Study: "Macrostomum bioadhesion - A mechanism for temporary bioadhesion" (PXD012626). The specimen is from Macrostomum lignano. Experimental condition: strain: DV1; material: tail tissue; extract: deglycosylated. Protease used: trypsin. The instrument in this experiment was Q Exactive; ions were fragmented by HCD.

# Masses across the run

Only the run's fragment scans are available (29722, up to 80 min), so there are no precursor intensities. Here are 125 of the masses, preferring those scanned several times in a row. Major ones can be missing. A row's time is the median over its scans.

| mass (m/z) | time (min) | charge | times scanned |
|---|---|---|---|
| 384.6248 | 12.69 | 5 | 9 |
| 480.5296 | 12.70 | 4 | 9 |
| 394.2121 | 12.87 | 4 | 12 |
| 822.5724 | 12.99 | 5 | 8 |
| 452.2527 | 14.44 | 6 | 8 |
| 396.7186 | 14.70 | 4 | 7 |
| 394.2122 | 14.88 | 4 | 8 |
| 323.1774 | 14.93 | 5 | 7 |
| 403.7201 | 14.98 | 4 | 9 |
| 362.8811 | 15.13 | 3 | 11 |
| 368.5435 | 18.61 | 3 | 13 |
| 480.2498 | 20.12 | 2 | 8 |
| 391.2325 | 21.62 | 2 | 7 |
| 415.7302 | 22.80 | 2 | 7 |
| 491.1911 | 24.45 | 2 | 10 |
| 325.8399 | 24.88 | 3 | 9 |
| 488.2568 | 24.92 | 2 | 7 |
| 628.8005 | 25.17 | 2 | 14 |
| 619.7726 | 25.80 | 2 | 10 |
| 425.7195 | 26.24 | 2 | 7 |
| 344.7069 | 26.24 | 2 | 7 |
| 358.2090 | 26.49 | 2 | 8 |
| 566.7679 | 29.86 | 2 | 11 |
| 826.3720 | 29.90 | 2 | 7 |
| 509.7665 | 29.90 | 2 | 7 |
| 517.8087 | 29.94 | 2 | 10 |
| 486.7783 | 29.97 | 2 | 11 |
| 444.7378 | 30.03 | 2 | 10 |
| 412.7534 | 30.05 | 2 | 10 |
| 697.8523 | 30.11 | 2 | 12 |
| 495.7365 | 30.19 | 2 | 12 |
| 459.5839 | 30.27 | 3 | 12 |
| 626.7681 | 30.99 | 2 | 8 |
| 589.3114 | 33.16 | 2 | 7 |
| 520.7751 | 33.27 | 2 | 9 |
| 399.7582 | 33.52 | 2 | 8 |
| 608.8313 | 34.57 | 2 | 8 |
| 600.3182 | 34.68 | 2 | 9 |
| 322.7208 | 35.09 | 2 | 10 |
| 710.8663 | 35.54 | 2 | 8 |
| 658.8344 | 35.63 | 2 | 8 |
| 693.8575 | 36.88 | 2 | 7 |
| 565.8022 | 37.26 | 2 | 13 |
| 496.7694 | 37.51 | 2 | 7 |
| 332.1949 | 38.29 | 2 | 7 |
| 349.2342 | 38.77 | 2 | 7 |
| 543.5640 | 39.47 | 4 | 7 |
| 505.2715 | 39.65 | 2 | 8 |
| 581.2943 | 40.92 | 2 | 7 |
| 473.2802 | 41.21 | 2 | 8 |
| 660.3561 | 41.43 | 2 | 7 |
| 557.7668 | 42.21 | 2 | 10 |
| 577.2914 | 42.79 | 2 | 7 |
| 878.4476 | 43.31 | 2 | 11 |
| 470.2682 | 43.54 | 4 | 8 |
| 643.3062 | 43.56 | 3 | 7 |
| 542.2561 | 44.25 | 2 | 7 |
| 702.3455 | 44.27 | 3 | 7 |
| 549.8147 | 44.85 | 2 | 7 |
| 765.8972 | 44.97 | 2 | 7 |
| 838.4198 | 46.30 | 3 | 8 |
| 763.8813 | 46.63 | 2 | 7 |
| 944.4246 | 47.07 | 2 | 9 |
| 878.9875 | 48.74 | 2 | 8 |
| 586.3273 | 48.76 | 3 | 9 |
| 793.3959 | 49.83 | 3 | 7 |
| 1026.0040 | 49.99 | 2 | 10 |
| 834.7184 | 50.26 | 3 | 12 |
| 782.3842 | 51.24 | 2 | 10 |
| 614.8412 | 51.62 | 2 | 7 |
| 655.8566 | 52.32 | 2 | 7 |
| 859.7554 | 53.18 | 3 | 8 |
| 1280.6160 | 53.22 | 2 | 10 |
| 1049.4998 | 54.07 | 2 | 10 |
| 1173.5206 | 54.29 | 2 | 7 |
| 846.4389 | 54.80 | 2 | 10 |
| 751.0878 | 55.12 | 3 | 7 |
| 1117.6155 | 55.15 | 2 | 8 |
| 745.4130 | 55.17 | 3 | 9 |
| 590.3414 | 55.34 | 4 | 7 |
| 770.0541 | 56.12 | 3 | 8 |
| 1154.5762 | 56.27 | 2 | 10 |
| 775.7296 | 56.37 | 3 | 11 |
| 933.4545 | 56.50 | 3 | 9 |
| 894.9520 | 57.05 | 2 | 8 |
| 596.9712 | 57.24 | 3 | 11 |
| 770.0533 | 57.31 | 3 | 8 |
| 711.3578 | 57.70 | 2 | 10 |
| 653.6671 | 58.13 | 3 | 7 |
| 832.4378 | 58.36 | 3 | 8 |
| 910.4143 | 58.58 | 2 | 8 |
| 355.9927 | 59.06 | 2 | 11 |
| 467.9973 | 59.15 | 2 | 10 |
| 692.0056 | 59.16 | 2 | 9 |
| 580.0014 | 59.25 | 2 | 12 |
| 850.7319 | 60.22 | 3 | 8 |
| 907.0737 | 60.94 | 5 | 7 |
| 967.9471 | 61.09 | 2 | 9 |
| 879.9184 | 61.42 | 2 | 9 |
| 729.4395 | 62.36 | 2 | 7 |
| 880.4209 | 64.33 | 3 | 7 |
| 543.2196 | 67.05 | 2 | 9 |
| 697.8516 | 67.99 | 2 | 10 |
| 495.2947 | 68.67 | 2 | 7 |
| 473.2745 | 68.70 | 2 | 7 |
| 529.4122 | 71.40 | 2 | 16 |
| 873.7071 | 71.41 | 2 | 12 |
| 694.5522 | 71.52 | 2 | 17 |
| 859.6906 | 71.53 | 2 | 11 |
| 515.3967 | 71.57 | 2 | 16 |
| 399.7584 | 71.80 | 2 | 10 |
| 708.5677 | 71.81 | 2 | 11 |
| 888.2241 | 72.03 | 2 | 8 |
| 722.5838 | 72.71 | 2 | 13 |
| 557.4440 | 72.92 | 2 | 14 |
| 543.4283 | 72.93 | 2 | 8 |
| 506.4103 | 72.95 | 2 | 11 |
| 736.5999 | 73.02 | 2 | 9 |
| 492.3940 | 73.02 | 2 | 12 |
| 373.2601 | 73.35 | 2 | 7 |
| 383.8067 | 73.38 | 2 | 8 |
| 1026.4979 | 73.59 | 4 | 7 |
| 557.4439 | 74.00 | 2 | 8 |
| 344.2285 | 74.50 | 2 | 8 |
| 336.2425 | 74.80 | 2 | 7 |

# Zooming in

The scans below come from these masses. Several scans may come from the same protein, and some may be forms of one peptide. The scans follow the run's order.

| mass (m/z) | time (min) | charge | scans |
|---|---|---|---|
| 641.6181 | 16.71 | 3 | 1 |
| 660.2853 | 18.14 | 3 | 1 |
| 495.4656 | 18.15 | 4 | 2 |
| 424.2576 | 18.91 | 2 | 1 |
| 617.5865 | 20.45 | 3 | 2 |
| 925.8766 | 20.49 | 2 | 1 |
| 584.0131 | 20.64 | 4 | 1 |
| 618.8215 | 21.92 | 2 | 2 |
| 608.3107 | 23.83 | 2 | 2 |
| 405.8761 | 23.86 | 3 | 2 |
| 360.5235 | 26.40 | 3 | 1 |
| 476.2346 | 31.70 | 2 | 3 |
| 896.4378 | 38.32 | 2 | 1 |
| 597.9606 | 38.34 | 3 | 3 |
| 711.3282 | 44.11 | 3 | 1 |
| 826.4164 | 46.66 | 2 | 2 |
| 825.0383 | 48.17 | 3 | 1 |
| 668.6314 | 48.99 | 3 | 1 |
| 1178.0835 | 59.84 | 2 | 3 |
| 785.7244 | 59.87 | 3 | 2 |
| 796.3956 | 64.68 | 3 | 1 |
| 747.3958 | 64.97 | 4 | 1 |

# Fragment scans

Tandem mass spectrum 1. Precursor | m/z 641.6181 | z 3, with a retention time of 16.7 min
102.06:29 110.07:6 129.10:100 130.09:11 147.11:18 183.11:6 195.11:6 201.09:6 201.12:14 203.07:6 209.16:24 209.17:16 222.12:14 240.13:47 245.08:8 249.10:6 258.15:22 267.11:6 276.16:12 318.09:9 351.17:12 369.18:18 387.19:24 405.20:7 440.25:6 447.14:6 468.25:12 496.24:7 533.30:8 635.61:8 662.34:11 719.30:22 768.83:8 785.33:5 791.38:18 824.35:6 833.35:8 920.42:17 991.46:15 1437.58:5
Marked peaks:
147.11 → y1+
276.16 → y2+
405.20 → y3+
533.30 → y4+
662.34 → y5+
791.38 → y6+
920.42 → y7+
991.46 → y8+
496.24 → y8++
1437.58 → y12+
719.30 → y12++
768.83 → y13++
833.35 → y14++
258.15 → b2+
387.19 → b3+
824.35 → b14++
129.10 → y1-H2O+
130.09 → y1-NH3+
240.13 → b2-H2O+
369.18 → b3-H2O+
468.25 → b4-H2O+
785.33 → b7-H2O+
102.06 → a1+
635.61 → p-H2O+++
201.09 → internal EA
203.07 → internal SD
245.08 → internal DE
318.09 → internal SDD
447.14 → internal SDDE
Candidate peptides:
1) EKEVSDDEAEEEKEEK | 99%

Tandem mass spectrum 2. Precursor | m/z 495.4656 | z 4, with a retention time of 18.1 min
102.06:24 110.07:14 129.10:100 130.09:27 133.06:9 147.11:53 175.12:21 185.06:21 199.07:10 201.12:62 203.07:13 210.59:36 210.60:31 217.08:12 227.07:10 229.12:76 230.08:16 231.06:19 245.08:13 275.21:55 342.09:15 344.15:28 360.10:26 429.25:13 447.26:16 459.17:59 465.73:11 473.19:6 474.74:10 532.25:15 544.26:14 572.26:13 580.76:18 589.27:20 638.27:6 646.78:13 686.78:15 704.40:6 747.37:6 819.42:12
Marked peaks:
147.11 → y1+
275.21 → y2+
447.26 → y4+
704.40 → y6+
819.42 → y7+
474.74 → y8++
532.25 → y9++
589.27 → y10++
646.78 → y11++
229.12 → b2+
344.15 → b3+
459.17 → b4+
572.26 → b5+
129.10 → y1-H2O+
130.09 → y1-NH3+
429.25 → y4-H2O+
465.73 → y8-H2O++
580.76 → y10-NH3++
638.27 → y11-NH3++
201.12 → a2+
544.26 → a5+
203.07 → internal DD-CO
217.08 → internal ED-CO
227.07 → internal ED-H2O
230.08 → internal DN
231.06 → internal DD
245.08 → internal ED
342.09 → internal EDD-H2O
360.10 → internal EDD
473.19 → internal EDDL
102.06 → Imm-E
Candidate peptides:
1) VEDDLDDNDEDEKGDKK | 99%

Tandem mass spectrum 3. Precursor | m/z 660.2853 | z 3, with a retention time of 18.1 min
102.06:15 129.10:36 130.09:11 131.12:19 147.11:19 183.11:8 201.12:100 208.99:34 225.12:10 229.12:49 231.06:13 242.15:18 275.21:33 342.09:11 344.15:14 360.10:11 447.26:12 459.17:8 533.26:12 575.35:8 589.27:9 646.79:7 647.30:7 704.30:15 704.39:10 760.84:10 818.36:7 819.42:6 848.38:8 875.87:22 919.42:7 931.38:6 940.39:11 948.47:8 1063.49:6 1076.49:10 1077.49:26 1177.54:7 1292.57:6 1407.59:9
The same neutral mass as scan 2, in a different charge state and at about the same time. The peaks in common include scan 2's b4+, y1+, y2+, y4+, y6+, y7+, y10++ and y11++.
Marked peaks:
147.11 → y1+
275.21 → y2+
447.26 → y4+
575.35 → y5+
704.39 → y6+
819.42 → y7+
948.47 → y8+
1063.49 → y9+
1177.54 → y10+
589.27 → y10++
1292.57 → y11+
646.79 → y11++
1407.59 → y12+
704.30 → y12++
760.84 → y13++
818.36 → y14++
875.87 → y15++
940.39 → y16++
229.12 → b2+
344.15 → b3+
459.17 → b4+
129.10 → y1-H2O+
130.09 → y1-NH3+
931.38 → y16-H2O++
201.12 → a2+
231.06 → internal DD
342.09 → internal EDD-H2O
360.10 → internal EDD
102.06 → Imm-E
Candidate peptides:
1) VEDDLDDNDEDEKGDKK | 99%

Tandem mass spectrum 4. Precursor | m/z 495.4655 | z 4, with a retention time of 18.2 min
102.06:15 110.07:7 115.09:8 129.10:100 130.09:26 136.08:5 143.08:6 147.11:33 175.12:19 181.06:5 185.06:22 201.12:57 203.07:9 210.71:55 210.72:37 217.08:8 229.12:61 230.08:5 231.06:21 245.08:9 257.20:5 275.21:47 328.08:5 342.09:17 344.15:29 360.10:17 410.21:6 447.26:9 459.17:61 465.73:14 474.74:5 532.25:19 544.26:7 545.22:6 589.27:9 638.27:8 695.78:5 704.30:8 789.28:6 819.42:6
Same precursor as scan 2 and at about the same time. Recurring here: scan 2's b4+, y1+, y2+, y4+, y7+, y8++, y9++ and y10++.
Marked peaks:
147.11 → y1+
275.21 → y2+
447.26 → y4+
819.42 → y7+
410.21 → y7++
474.74 → y8++
532.25 → y9++
589.27 → y10++
704.30 → y12++
229.12 → b2+
344.15 → b3+
459.17 → b4+
129.10 → y1-H2O+
130.09 → y1-NH3+
257.20 → y2-H2O+
465.73 → y8-H2O++
638.27 → y11-NH3++
695.78 → y12-NH3++
201.12 → a2+
203.07 → internal DD-CO
217.08 → internal ED-CO
230.08 → internal DN
231.06 → internal DD
245.08 → internal ED
342.09 → internal EDD-H2O
360.10 → internal EDD
102.06 → Imm-E
Candidate peptides:
1) VEDDLDDNDEDEKGDKK | 99%

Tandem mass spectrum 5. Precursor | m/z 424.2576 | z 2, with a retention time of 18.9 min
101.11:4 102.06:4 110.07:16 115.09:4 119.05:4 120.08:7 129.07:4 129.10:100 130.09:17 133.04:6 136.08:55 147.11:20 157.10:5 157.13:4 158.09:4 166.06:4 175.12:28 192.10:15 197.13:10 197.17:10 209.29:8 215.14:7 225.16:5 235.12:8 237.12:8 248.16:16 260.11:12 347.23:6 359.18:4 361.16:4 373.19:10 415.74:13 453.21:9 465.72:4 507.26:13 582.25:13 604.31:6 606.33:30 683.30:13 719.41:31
Marked peaks:
147.11 → y1+
248.16 → y2+
347.23 → y3+
507.26 → y4+
606.33 → y5+
719.41 → y6+
129.10 → y1-H2O+
130.09 → y1-NH3+
225.16 → b2-NH3+
101.11 → a1+
415.74 → p-NH3++
359.18 → internal VC(+57.02)V
361.16 → internal C(+57.02)VT
373.19 → internal LVC(+57.02)
133.04 → Imm-C(cam)
Candidate peptides:
1) KLVC(+57.02)VTK | 99%

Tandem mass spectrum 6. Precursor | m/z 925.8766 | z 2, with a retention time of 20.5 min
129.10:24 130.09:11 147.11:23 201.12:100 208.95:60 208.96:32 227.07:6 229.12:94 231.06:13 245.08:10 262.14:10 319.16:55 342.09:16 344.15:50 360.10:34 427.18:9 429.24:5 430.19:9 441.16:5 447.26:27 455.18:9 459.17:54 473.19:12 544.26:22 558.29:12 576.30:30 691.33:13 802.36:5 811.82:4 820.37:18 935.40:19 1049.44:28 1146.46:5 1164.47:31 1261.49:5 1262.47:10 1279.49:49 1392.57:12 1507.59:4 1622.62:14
Compared with scan 4, the neutral mass is about 128.09 Da lighter. Shared peaks include scan 4's b2+, b3+, b4+ and y1+. Moved by the same mass: that scan's y4+ to 319.16 (y3+ here), y7+ to 691.33 (y6+ here).
Marked peaks:
147.11 → y1+
262.14 → y2+
319.16 → y3+
447.26 → y4+
576.30 → y5+
691.33 → y6+
820.37 → y7+
935.40 → y8+
1049.44 → y9+
1164.47 → y10+
1279.49 → y11+
1392.57 → y12+
1622.62 → y14+
811.82 → y14++
229.12 → b2+
344.15 → b3+
459.17 → b4+
129.10 → y1-H2O+
130.09 → y1-NH3+
429.24 → y4-H2O+
558.29 → y5-H2O+
802.36 → y7-H2O+
1146.46 → y10-H2O+
1261.49 → y11-H2O+
1262.47 → y11-NH3+
441.16 → b4-H2O+
201.12 → a2+
227.07 → internal ED-H2O
231.06 → internal DD
245.08 → internal ED
342.09 → internal EDD-H2O
360.10 → internal EDD
430.19 → internal DEKG
473.19 → internal EDDL
Candidate peptides:
1) VEDDLDDNDEDEKGDK | 99%

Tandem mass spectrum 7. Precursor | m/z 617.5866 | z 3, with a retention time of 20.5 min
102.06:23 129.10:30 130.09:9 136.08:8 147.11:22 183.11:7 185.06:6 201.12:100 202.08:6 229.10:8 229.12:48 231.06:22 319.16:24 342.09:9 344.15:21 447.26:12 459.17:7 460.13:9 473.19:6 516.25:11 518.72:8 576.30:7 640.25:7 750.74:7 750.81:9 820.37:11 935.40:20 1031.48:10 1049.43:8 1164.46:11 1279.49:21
The same neutral mass as scan 6, at another charge and at about the same time. The peaks in common include that scan's y3+, y4+, y5+, y7+, y8+, y9+, y10+ and y11+.
Marked peaks:
147.11 → y1+
319.16 → y3+
447.26 → y4+
576.30 → y5+
820.37 → y7+
935.40 → y8+
1049.43 → y9+
1164.46 → y10+
1279.49 → y11+
640.25 → y11++
229.12 → b2+
344.15 → b3+
459.17 → b4+
129.10 → y1-H2O+
130.09 → y1-NH3+
201.12 → a2+
231.06 → internal DD
460.13 → internal DDND
102.06 → Imm-E
Candidate peptides:
1) VEDDLDDNDEDEKGDK | 99%

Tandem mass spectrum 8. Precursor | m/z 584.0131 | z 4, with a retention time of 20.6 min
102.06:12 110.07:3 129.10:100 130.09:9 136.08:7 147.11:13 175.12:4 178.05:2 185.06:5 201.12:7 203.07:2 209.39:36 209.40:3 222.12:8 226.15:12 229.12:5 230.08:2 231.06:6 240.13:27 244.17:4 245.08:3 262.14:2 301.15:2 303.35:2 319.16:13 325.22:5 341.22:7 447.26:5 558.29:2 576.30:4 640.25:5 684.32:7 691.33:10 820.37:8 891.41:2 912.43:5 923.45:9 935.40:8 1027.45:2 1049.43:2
Compared with scan 6, the neutral mass is about 482.28 Da heavier. The peaks in common include scan 6's y2+, y3+, y4+, y5+, y6+, y7+, y8+ and y9+.
Marked peaks:
147.11 → y1+
262.14 → y2+
319.16 → y3+
447.26 → y4+
576.30 → y5+
691.33 → y6+
820.37 → y7+
935.40 → y8+
1049.43 → y9+
640.25 → y11++
129.10 → y1-H2O+
130.09 → y1-NH3+
301.15 → y3-H2O+
558.29 → y5-H2O+
240.13 → b2-H2O+
923.45 → b8-H2O+
1027.45 → b18-H2O++
102.06 → a1+
325.22 → internal PKV
684.32 → internal PKVEDD
Candidate peptides:
1) EKPKVEDDLDDNDEDEKGDK | 99%

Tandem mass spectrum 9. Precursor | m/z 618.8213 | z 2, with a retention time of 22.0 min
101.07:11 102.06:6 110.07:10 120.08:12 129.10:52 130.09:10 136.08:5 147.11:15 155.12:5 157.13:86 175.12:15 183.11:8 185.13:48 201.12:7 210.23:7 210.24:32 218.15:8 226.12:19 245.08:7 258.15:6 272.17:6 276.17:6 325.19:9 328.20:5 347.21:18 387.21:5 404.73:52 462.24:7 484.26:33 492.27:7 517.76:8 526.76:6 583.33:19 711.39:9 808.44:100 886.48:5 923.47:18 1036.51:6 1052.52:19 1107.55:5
Marked peaks:
175.12 → y1+
276.17 → y2+
347.21 → y3+
484.26 → y4+
583.33 → y5+
711.39 → y6+
808.44 → y7+
404.73 → y7++
923.47 → y8+
462.24 → y8++
1052.52 → y9+
526.76 → y9++
185.13 → b2+
517.76 → y9-H2O++
157.13 → a2+
226.12 → internal PQ
245.08 → internal ED
325.19 → internal PQV
101.07 → Imm-Q
102.06 → Imm-E
110.07 → Imm-H
Candidate peptides:
1) ALEDPQVHATR | 99%

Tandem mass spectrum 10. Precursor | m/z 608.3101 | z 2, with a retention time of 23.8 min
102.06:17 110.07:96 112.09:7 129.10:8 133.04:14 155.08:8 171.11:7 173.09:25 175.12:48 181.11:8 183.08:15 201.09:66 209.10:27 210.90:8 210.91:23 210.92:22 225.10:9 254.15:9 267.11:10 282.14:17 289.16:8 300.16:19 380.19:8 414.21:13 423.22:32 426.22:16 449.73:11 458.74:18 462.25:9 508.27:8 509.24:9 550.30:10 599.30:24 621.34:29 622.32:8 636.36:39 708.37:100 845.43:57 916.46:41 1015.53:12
Marked peaks:
175.12 → y1+
550.30 → y4+
621.34 → y5+
708.37 → y6+
845.43 → y7+
423.22 → y7++
916.46 → y8+
458.74 → y8++
1015.53 → y9+
508.27 → y9++
201.09 → b2+
300.16 → b3+
414.21 → y7-H2O++
449.73 → y8-H2O++
183.08 → b2-H2O+
282.14 → b3-H2O+
102.06 → a1+
173.09 → a2+
599.30 → p-H2O++
171.11 → internal AV
181.11 → internal AH-CO
209.10 → internal AH
225.10 → internal HS
110.07 → Imm-H
112.09 → Imm-R-NH3
Candidate peptides:
1) EAVAHSAFVER | 99%

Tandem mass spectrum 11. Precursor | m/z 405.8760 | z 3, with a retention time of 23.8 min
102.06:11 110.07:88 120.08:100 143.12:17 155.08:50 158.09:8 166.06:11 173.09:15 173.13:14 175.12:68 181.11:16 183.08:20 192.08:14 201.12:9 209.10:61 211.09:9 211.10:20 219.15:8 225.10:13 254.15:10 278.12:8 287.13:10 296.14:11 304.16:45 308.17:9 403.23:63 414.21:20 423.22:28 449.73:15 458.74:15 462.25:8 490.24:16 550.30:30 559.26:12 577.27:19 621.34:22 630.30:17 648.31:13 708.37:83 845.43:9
Same neutral mass as scan 10, in a different charge state and at about the same time. The peaks in common include that scan's y1+, y4+, y5+, y6+, y7+, y7++ and y8++.
Marked peaks:
175.12 → y1+
304.16 → y2+
403.23 → y3+
550.30 → y4+
621.34 → y5+
708.37 → y6+
845.43 → y7+
423.22 → y7++
458.74 → y8++
158.09 → y1-NH3+
287.13 → y2-NH3+
414.21 → y7-H2O++
449.73 → y8-H2O++
183.08 → b2-H2O+
490.24 → b5-H2O+
577.27 → b6-H2O+
648.31 → b7-H2O+
102.06 → a1+
173.09 → a2+
181.11 → internal AH-CO
209.10 → internal AH
225.10 → internal HS
278.12 → internal AHS-H2O
296.14 → internal AHS
308.17 → internal VAH
110.07 → Imm-H
120.08 → Imm-F
Candidate peptides:
1) EAVAHSAFVER | 99%

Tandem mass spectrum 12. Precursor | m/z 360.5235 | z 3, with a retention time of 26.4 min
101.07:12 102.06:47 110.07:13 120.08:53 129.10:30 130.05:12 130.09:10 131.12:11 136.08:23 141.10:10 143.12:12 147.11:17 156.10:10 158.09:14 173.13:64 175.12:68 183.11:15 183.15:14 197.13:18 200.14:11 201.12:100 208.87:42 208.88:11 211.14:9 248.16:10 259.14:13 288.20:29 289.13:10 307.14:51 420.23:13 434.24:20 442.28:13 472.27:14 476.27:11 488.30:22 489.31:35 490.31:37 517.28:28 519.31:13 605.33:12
Marked peaks:
147.11 → y1+
307.14 → y2+
420.23 → y3+
517.28 → y4+
259.14 → y4++
200.14 → b2+
434.24 → b4+
129.10 → y1-H2O+
130.09 → y1-NH3+
289.13 → y2-H2O+
183.11 → b2-NH3+
102.06 → Imm-E
120.08 → Imm-F
Candidate peptides:
1) KASFEPLC(+57.02)K | 99%

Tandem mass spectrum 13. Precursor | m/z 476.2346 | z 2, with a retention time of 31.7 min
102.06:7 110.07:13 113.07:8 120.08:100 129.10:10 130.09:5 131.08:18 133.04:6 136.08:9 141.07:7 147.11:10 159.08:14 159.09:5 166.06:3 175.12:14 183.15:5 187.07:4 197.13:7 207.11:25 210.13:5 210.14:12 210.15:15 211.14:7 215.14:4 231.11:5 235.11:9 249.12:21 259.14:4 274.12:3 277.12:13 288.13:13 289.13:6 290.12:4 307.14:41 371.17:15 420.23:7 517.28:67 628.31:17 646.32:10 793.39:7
Compared with scan 12, this peptide measures about 128.09 Da lighter. Recurring here: scan 12's y1+, y2+, y3+, y4+ and y4++.
Marked peaks:
147.11 → y1+
307.14 → y2+
420.23 → y3+
517.28 → y4+
259.14 → y4++
646.32 → y5+
793.39 → y6+
159.08 → b2+
129.10 → y1-H2O+
130.09 → y1-NH3+
289.13 → y2-H2O+
290.12 → y2-NH3+
628.31 → y5-H2O+
141.07 → b2-H2O+
288.13 → b3-H2O+
131.08 → a2+
183.15 → internal PL-CO
207.11 → internal SF-CO
211.14 → internal PL
235.11 → internal SF
249.12 → internal FE-CO
274.12 → internal LC(+57.02)
277.12 → internal FE
371.17 → internal PLC(+57.02)
102.06 → Imm-E
120.08 → Imm-F
133.04 → Imm-C(cam)
Candidate peptides:
1) ASFEPLC(+57.02)K | 99%

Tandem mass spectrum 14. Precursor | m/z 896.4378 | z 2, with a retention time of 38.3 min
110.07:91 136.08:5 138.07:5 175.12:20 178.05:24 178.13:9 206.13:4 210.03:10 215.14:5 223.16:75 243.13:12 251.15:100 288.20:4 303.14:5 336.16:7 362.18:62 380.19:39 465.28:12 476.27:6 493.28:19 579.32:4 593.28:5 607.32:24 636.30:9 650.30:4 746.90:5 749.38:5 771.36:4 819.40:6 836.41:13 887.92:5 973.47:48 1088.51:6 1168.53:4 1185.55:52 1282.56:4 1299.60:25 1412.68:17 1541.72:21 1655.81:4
Marked peaks:
175.12 → y1+
288.20 → y2+
476.27 → y4+
636.30 → y5+
749.38 → y6+
836.41 → y7+
973.47 → y8+
1088.51 → y9+
1185.55 → y10+
593.28 → y10++
1299.60 → y11+
650.30 → y11++
1412.68 → y12+
1541.72 → y13+
771.36 → y13++
251.15 → b2+
380.19 → b3+
493.28 → b4+
607.32 → b5+
819.40 → b7+
1168.53 → y10-NH3+
1282.56 → y11-NH3+
362.18 → b3-H2O+
223.16 → a2+
465.28 → a4+
579.32 → a5+
887.92 → p-NH3++
215.14 → internal LE-CO
243.13 → internal LE
110.07 → Imm-H
Candidate peptides:
1) HLEINPDHSIC(+57.02)GMLR | 99%

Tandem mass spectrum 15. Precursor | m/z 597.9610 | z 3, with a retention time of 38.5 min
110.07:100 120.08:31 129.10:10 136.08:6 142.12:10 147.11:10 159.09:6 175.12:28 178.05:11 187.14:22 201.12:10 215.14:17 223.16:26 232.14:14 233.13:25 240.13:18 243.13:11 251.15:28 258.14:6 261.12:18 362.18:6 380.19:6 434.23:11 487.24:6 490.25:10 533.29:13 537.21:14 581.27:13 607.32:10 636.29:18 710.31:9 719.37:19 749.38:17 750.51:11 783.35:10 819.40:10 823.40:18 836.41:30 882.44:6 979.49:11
Same neutral mass as scan 14, in a different charge state and at about the same time. Recurring here: scan 14's b2+, b3+, b5+, b7+, y1+, y5+, y6+ and y7+.
Marked peaks:
175.12 → y1+
636.29 → y5+
749.38 → y6+
836.41 → y7+
487.24 → y8++
251.15 → b2+
380.19 → b3+
607.32 → b5+
819.40 → b7+
362.18 → b3-H2O+
223.16 → a2+
201.12 → internal SI
215.14 → internal LE-CO
243.13 → internal LE
110.07 → Imm-H
Candidate peptides:
1) HLEINPDHSIC(+57.02)GMLR | 99%

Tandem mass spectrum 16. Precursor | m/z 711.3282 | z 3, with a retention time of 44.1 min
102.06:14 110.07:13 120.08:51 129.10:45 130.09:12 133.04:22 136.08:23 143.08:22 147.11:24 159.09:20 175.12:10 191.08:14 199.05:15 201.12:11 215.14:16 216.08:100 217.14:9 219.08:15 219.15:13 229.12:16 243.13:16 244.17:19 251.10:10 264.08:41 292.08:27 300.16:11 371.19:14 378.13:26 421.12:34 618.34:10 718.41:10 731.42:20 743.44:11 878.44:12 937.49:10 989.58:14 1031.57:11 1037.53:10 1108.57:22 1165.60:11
Marked peaks:
147.11 → y1+
1037.53 → y8+
1108.57 → y9+
292.08 → b2+
421.12 → b3+
129.10 → y1-H2O+
130.09 → y1-NH3+
133.04 → a1+
264.08 → a2+
300.16 → internal DIA
378.13 → internal FDD
102.06 → Imm-E
120.08 → Imm-F
Candidate peptides:
1) C(+57.02)MELFDDIAEDKENFKK | 90%

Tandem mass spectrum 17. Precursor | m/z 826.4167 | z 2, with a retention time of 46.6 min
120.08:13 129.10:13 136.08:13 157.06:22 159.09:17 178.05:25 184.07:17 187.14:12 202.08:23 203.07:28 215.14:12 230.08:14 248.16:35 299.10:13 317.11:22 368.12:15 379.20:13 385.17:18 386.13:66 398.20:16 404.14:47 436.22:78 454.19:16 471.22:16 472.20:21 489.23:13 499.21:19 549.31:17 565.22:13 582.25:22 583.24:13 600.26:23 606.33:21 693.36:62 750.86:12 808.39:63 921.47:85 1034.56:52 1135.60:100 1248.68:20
Marked peaks:
248.16 → y2+
379.20 → y3+
436.22 → y4+
549.31 → y5+
606.33 → y6+
693.36 → y7+
808.39 → y8+
921.47 → y9+
1034.56 → y10+
1135.60 → y11+
1248.68 → y12+
203.07 → b2+
317.11 → b3+
404.14 → b4+
129.10 → y1-H2O+
299.10 → b3-H2O+
386.13 → b4-H2O+
499.21 → b5-H2O+
600.26 → b6-H2O+
184.07 → internal NS-H2O
187.14 → internal LT-CO
202.08 → internal NS
215.14 → internal LT
230.08 → internal DN
Candidate peptides:
1) SDNSLTIIDSGIGMTK | 99%

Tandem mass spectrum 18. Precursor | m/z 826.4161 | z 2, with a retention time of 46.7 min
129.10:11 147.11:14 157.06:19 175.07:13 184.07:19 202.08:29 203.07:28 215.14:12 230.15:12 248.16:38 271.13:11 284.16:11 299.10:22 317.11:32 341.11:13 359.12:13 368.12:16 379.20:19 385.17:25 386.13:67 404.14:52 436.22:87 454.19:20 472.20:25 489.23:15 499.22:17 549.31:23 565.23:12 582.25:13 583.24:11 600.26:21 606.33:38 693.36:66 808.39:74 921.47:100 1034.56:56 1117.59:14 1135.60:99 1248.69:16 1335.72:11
Same precursor as scan 17 and at about the same time. Recurring here: scan 17's y5+, y6+, y7+, y8+, y9+, y10+, y11+ and y12+.
Marked peaks:
147.11 → y1+
248.16 → y2+
379.20 → y3+
436.22 → y4+
549.31 → y5+
606.33 → y6+
693.36 → y7+
808.39 → y8+
921.47 → y9+
1034.56 → y10+
1135.60 → y11+
1248.69 → y12+
1335.72 → y13+
203.07 → b2+
317.11 → b3+
404.14 → b4+
129.10 → y1-H2O+
230.15 → y2-H2O+
1117.59 → y11-H2O+
299.10 → b3-H2O+
386.13 → b4-H2O+
499.22 → b5-H2O+
600.26 → b6-H2O+
175.07 → a2+
184.07 → internal NS-H2O
202.08 → internal NS
215.14 → internal LT
Candidate peptides:
1) SDNSLTIIDSGIGMTK | 99%

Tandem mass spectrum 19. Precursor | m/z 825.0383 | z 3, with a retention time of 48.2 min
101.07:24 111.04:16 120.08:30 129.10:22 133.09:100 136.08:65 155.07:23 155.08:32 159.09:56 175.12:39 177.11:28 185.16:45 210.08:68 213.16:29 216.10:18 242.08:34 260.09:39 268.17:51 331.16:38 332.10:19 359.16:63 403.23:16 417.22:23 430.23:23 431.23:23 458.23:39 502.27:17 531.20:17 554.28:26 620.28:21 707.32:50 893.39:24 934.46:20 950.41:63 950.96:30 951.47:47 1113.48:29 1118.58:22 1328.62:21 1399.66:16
Marked peaks:
175.12 → y1+
620.28 → y5+
707.32 → y6+
893.39 → y7+
950.41 → y8+
1113.48 → y9+
213.16 → b2+
185.16 → a2+
531.20 → internal PC(+57.02)C(+57.02)I
101.07 → Imm-Q
136.08 → Imm-Y
159.09 → Imm-W
Candidate peptides:
1) LVDSPC(+57.02)C(+57.02)IVTSQYGWSANMER | 90%
Further peaks fit a co-eluting peptide: GSDVVIPGLYAAGEAAC(+57.02)VSVHGANR [z=3] - b3+ 260.09, b4+ 359.16, y4+ 417.22, b5+ 458.23, y5+ 554.28

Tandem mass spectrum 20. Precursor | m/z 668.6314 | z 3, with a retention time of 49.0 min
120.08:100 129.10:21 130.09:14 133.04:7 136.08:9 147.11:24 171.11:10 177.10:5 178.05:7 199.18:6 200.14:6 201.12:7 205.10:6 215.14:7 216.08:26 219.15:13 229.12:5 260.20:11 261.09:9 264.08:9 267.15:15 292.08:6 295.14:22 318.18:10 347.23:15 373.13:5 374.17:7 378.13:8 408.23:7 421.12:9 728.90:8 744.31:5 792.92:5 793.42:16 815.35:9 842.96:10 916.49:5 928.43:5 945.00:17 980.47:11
Compared with scan 16, this peptide measures about 128.09 Da lighter. Recurring here: scan 16's b2+, b3+ and y1+. Shifted by that mass: that scan's y9+ to 980.47 (y8+ here).
Marked peaks:
147.11 → y1+
408.23 → y3+
980.47 → y8+
292.08 → b2+
421.12 → b3+
129.10 → y1-H2O+
130.09 → y1-NH3+
133.04 → a1+
264.08 → a2+
374.17 → internal MEL
378.13 → internal FDD
120.08 → Imm-F
Candidate peptides:
1) C(+57.02)MELFDDIAEDKENFK | 90%

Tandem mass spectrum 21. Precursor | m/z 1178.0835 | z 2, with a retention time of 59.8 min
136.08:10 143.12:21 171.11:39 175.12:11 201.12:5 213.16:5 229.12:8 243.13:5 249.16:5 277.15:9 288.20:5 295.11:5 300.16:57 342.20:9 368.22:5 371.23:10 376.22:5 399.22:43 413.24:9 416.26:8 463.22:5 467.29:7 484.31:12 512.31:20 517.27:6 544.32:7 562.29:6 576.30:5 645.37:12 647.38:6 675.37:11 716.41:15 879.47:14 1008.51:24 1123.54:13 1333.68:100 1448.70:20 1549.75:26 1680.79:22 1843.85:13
Marked peaks:
175.12 → y1+
288.20 → y2+
416.26 → y3+
544.32 → y4+
645.37 → y5+
716.41 → y6+
879.47 → y7+
1008.51 → y8+
1123.54 → y9+
1333.68 → y11+
1448.70 → y12+
1549.75 → y13+
1680.79 → y14+
1843.85 → y15+
171.11 → b2+
300.16 → b3+
399.22 → b4+
512.31 → b5+
675.37 → b6+
143.12 → a2+
371.23 → a4+
484.31 → a5+
647.38 → a6+
201.12 → internal EV-CO
213.16 → internal VL
229.12 → internal EV
243.13 → internal LE
249.16 → internal LY-CO
277.15 → internal LY
295.11 → internal YM
342.20 → internal LEV
376.22 → internal VLY
136.08 → Imm-Y
Candidate peptides:
1) GLEVLYMTDPIDEYATQQLR | 99%

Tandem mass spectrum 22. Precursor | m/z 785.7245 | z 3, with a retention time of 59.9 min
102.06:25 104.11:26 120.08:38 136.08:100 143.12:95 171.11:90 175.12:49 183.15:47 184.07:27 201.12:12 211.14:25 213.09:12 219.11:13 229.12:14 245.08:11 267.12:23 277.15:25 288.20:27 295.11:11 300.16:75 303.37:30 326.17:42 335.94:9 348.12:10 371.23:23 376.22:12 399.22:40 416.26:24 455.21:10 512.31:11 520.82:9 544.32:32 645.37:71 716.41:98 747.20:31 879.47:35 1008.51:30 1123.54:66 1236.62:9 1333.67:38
The same neutral mass as scan 21, at another charge and at about the same time. Shared peaks include scan 21's y3+, y4+, y5+, y6+, y7+, y8+, y9+ and y11+.
Marked peaks:
175.12 → y1+
288.20 → y2+
416.26 → y3+
544.32 → y4+
645.37 → y5+
716.41 → y6+
879.47 → y7+
1008.51 → y8+
1123.54 → y9+
1236.62 → y10+
1333.67 → y11+
171.11 → b2+
300.16 → b3+
399.22 → b4+
512.31 → b5+
143.12 → a2+
371.23 → a4+
183.15 → internal PI-CO
201.12 → internal EV-CO
211.14 → internal PI
213.09 → internal DP
229.12 → internal EV
245.08 → internal DE
267.12 → internal YM-CO
277.15 → internal LY
295.11 → internal YM
326.17 → internal DPI
348.12 → internal MTD
376.22 → internal VLY
455.21 → internal PIDE
102.06 → Imm-E
136.08 → Imm-Y
Candidate peptides:
1) GLEVLYMTDPIDEYATQQLR | 99%

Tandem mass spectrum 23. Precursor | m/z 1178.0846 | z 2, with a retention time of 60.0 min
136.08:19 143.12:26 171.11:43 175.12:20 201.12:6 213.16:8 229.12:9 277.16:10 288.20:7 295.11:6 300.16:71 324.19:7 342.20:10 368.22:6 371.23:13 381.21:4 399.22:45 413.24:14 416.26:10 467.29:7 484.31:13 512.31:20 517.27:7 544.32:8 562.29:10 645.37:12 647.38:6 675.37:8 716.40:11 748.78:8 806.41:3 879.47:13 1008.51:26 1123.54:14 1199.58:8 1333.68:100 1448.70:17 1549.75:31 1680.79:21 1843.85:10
The same precursor as scan 21 and at about the same time. Shared peaks include that scan's y7+, y8+, y9+, y11+, y12+, y13+, y14+ and y15+.
Marked peaks:
175.12 → y1+
288.20 → y2+
416.26 → y3+
544.32 → y4+
645.37 → y5+
716.40 → y6+
879.47 → y7+
1008.51 → y8+
1123.54 → y9+
1333.68 → y11+
1448.70 → y12+
1549.75 → y13+
1680.79 → y14+
1843.85 → y15+
171.11 → b2+
300.16 → b3+
399.22 → b4+
512.31 → b5+
675.37 → b6+
806.41 → b7+
381.21 → b4-H2O+
143.12 → a2+
371.23 → a4+
484.31 → a5+
647.38 → a6+
201.12 → internal EV-CO
213.16 → internal VL
229.12 → internal EV
277.16 → internal LY
295.11 → internal YM
324.19 → internal LEV-H2O
342.20 → internal LEV
136.08 → Imm-Y
Candidate peptides:
1) GLEVLYMTDPIDEYATQQLR | 99%

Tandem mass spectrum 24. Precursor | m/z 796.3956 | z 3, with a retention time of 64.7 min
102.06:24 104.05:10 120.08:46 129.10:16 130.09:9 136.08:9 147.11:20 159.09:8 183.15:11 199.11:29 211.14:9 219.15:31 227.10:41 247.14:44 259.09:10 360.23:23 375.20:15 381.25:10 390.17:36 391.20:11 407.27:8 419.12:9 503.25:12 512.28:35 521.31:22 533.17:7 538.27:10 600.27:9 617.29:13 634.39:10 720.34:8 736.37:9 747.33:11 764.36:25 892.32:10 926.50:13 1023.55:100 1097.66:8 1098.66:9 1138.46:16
Marked peaks:
147.11 → y1+
407.27 → y3+
521.31 → y4+
634.39 → y5+
926.50 → y7+
1023.55 → y8+
512.28 → y8++
247.14 → b2+
360.23 → b3+
720.34 → b6+
1138.46 → b9+
129.10 → y1-H2O+
130.09 → y1-NH3+
219.15 → a2+
183.15 → internal IP-CO
199.11 → internal PE-CO
211.14 → internal IP
227.10 → internal PE
259.09 → internal EE
375.20 → internal LNF
390.17 → internal PEY
391.20 → internal YLN
419.12 → internal C(+57.02)EE
503.25 → internal IPEY
533.17 → internal NC(+57.02)EE
538.27 → internal YLNF
617.29 → internal PEYLN
764.36 → internal PEYLNF
102.06 → Imm-E
104.05 → Imm-M
120.08 → Imm-F
136.08 → Imm-Y
Candidate peptides:
1) VFIMDNC(+57.02)EELIPEYLNFIK | 99%

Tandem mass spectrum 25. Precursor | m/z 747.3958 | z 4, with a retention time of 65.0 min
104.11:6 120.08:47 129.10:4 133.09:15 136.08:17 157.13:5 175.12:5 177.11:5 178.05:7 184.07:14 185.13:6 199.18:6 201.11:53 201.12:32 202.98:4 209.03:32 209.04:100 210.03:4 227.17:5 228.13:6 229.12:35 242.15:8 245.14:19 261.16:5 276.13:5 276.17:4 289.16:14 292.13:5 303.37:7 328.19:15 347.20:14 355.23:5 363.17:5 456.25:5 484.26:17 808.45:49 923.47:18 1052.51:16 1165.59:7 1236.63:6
Relative to scan 9, the neutral mass is about 1749.93 Da heavier. Recurring here: scan 9's y1+, y2+, y3+, y4+, y7+, y8+ and y9+.
Marked peaks:
175.12 → y1+
276.17 → y2+
347.20 → y3+
484.26 → y4+
808.45 → y7+
923.47 → y8+
1052.51 → y9+
1165.59 → y10+
1236.63 → y11+
229.12 → b2+
328.19 → b3+
456.25 → b4+
201.12 → a2+
157.13 → internal AL-CO
185.13 → internal AL
199.18 → internal LL-CO
227.17 → internal LL
228.13 → internal VQ
242.15 → internal QL
276.13 → internal GFA
292.13 → internal SGF
355.23 → internal QLL
363.17 → internal SGFA
120.08 → Imm-F
136.08 → Imm-Y
Candidate peptides:
1) DLVQLLYETALLSSGFALEDPQVHATR | 90%

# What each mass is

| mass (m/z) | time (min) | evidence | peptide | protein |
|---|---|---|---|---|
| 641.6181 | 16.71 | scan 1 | EKEVSDDEAEEEKEEK | hsp90 |
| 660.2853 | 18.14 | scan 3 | VEDDLDDNDEDEKGDKK | hsp90 |
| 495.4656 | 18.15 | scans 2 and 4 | VEDDLDDNDEDEKGDKK | hsp90 |
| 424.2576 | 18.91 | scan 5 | KLVC(+57.02)VTK | hsp90 |
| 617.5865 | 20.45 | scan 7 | VEDDLDDNDEDEKGDK | hsp90 |
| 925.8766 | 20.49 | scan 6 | VEDDLDDNDEDEKGDK | hsp90 |
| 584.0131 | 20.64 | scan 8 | EKPKVEDDLDDNDEDEKGDK | hsp90 |
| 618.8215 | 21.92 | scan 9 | ALEDPQVHATR | hsp90 |
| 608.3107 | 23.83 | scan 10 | EAVAHSAFVER | hsp90 |
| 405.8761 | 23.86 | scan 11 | EAVAHSAFVER | hsp90 |
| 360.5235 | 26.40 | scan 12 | KASFEPLC(+57.02)K | hsp90 |
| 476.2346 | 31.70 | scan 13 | ASFEPLC(+57.02)K | hsp90 |
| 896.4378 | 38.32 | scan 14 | HLEINPDHSIC(+57.02)GMLR | hsp90 |
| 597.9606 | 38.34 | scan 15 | HLEINPDHSIC(+57.02)GMLR | hsp90 |
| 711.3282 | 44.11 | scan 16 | C(+57.02)MELFDDIAEDKENFKK | hsp90 |
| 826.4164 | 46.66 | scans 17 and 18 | SDNSLTIIDSGIGMTK | hsp90 |
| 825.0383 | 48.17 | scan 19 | LVDSPC(+57.02)C(+57.02)IVTSQYGWSANMER | hsp90 |
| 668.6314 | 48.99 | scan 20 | C(+57.02)MELFDDIAEDKENFK | hsp90 |
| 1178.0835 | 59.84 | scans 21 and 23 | GLEVLYMTDPIDEYATQQLR | hsp90 |
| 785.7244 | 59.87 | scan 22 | GLEVLYMTDPIDEYATQQLR | hsp90 |
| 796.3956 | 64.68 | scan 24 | VFIMDNC(+57.02)EELIPEYLNFIK | hsp90 |
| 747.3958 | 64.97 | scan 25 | DLVQLLYETALLSSGFALEDPQVHATR | hsp90 |

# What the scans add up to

- Scans 1, 2, 3, 4, 5, 6, 7, 8, 9, 10, 11, 12, 13, 14, 15, 16, 17, 18, 19, 20, 21, 22, 23, 24 and 25: 17 peptides of Heat shock protein 90 (hsp90, A0A0M4HFL9). These scans cover residues 74-89, 216-231, 241-261, 354-372, 406-422, 486-496, 501-520, 526-532, 551-559, 578-598, 619-633 and 647-673 of its 720 residues.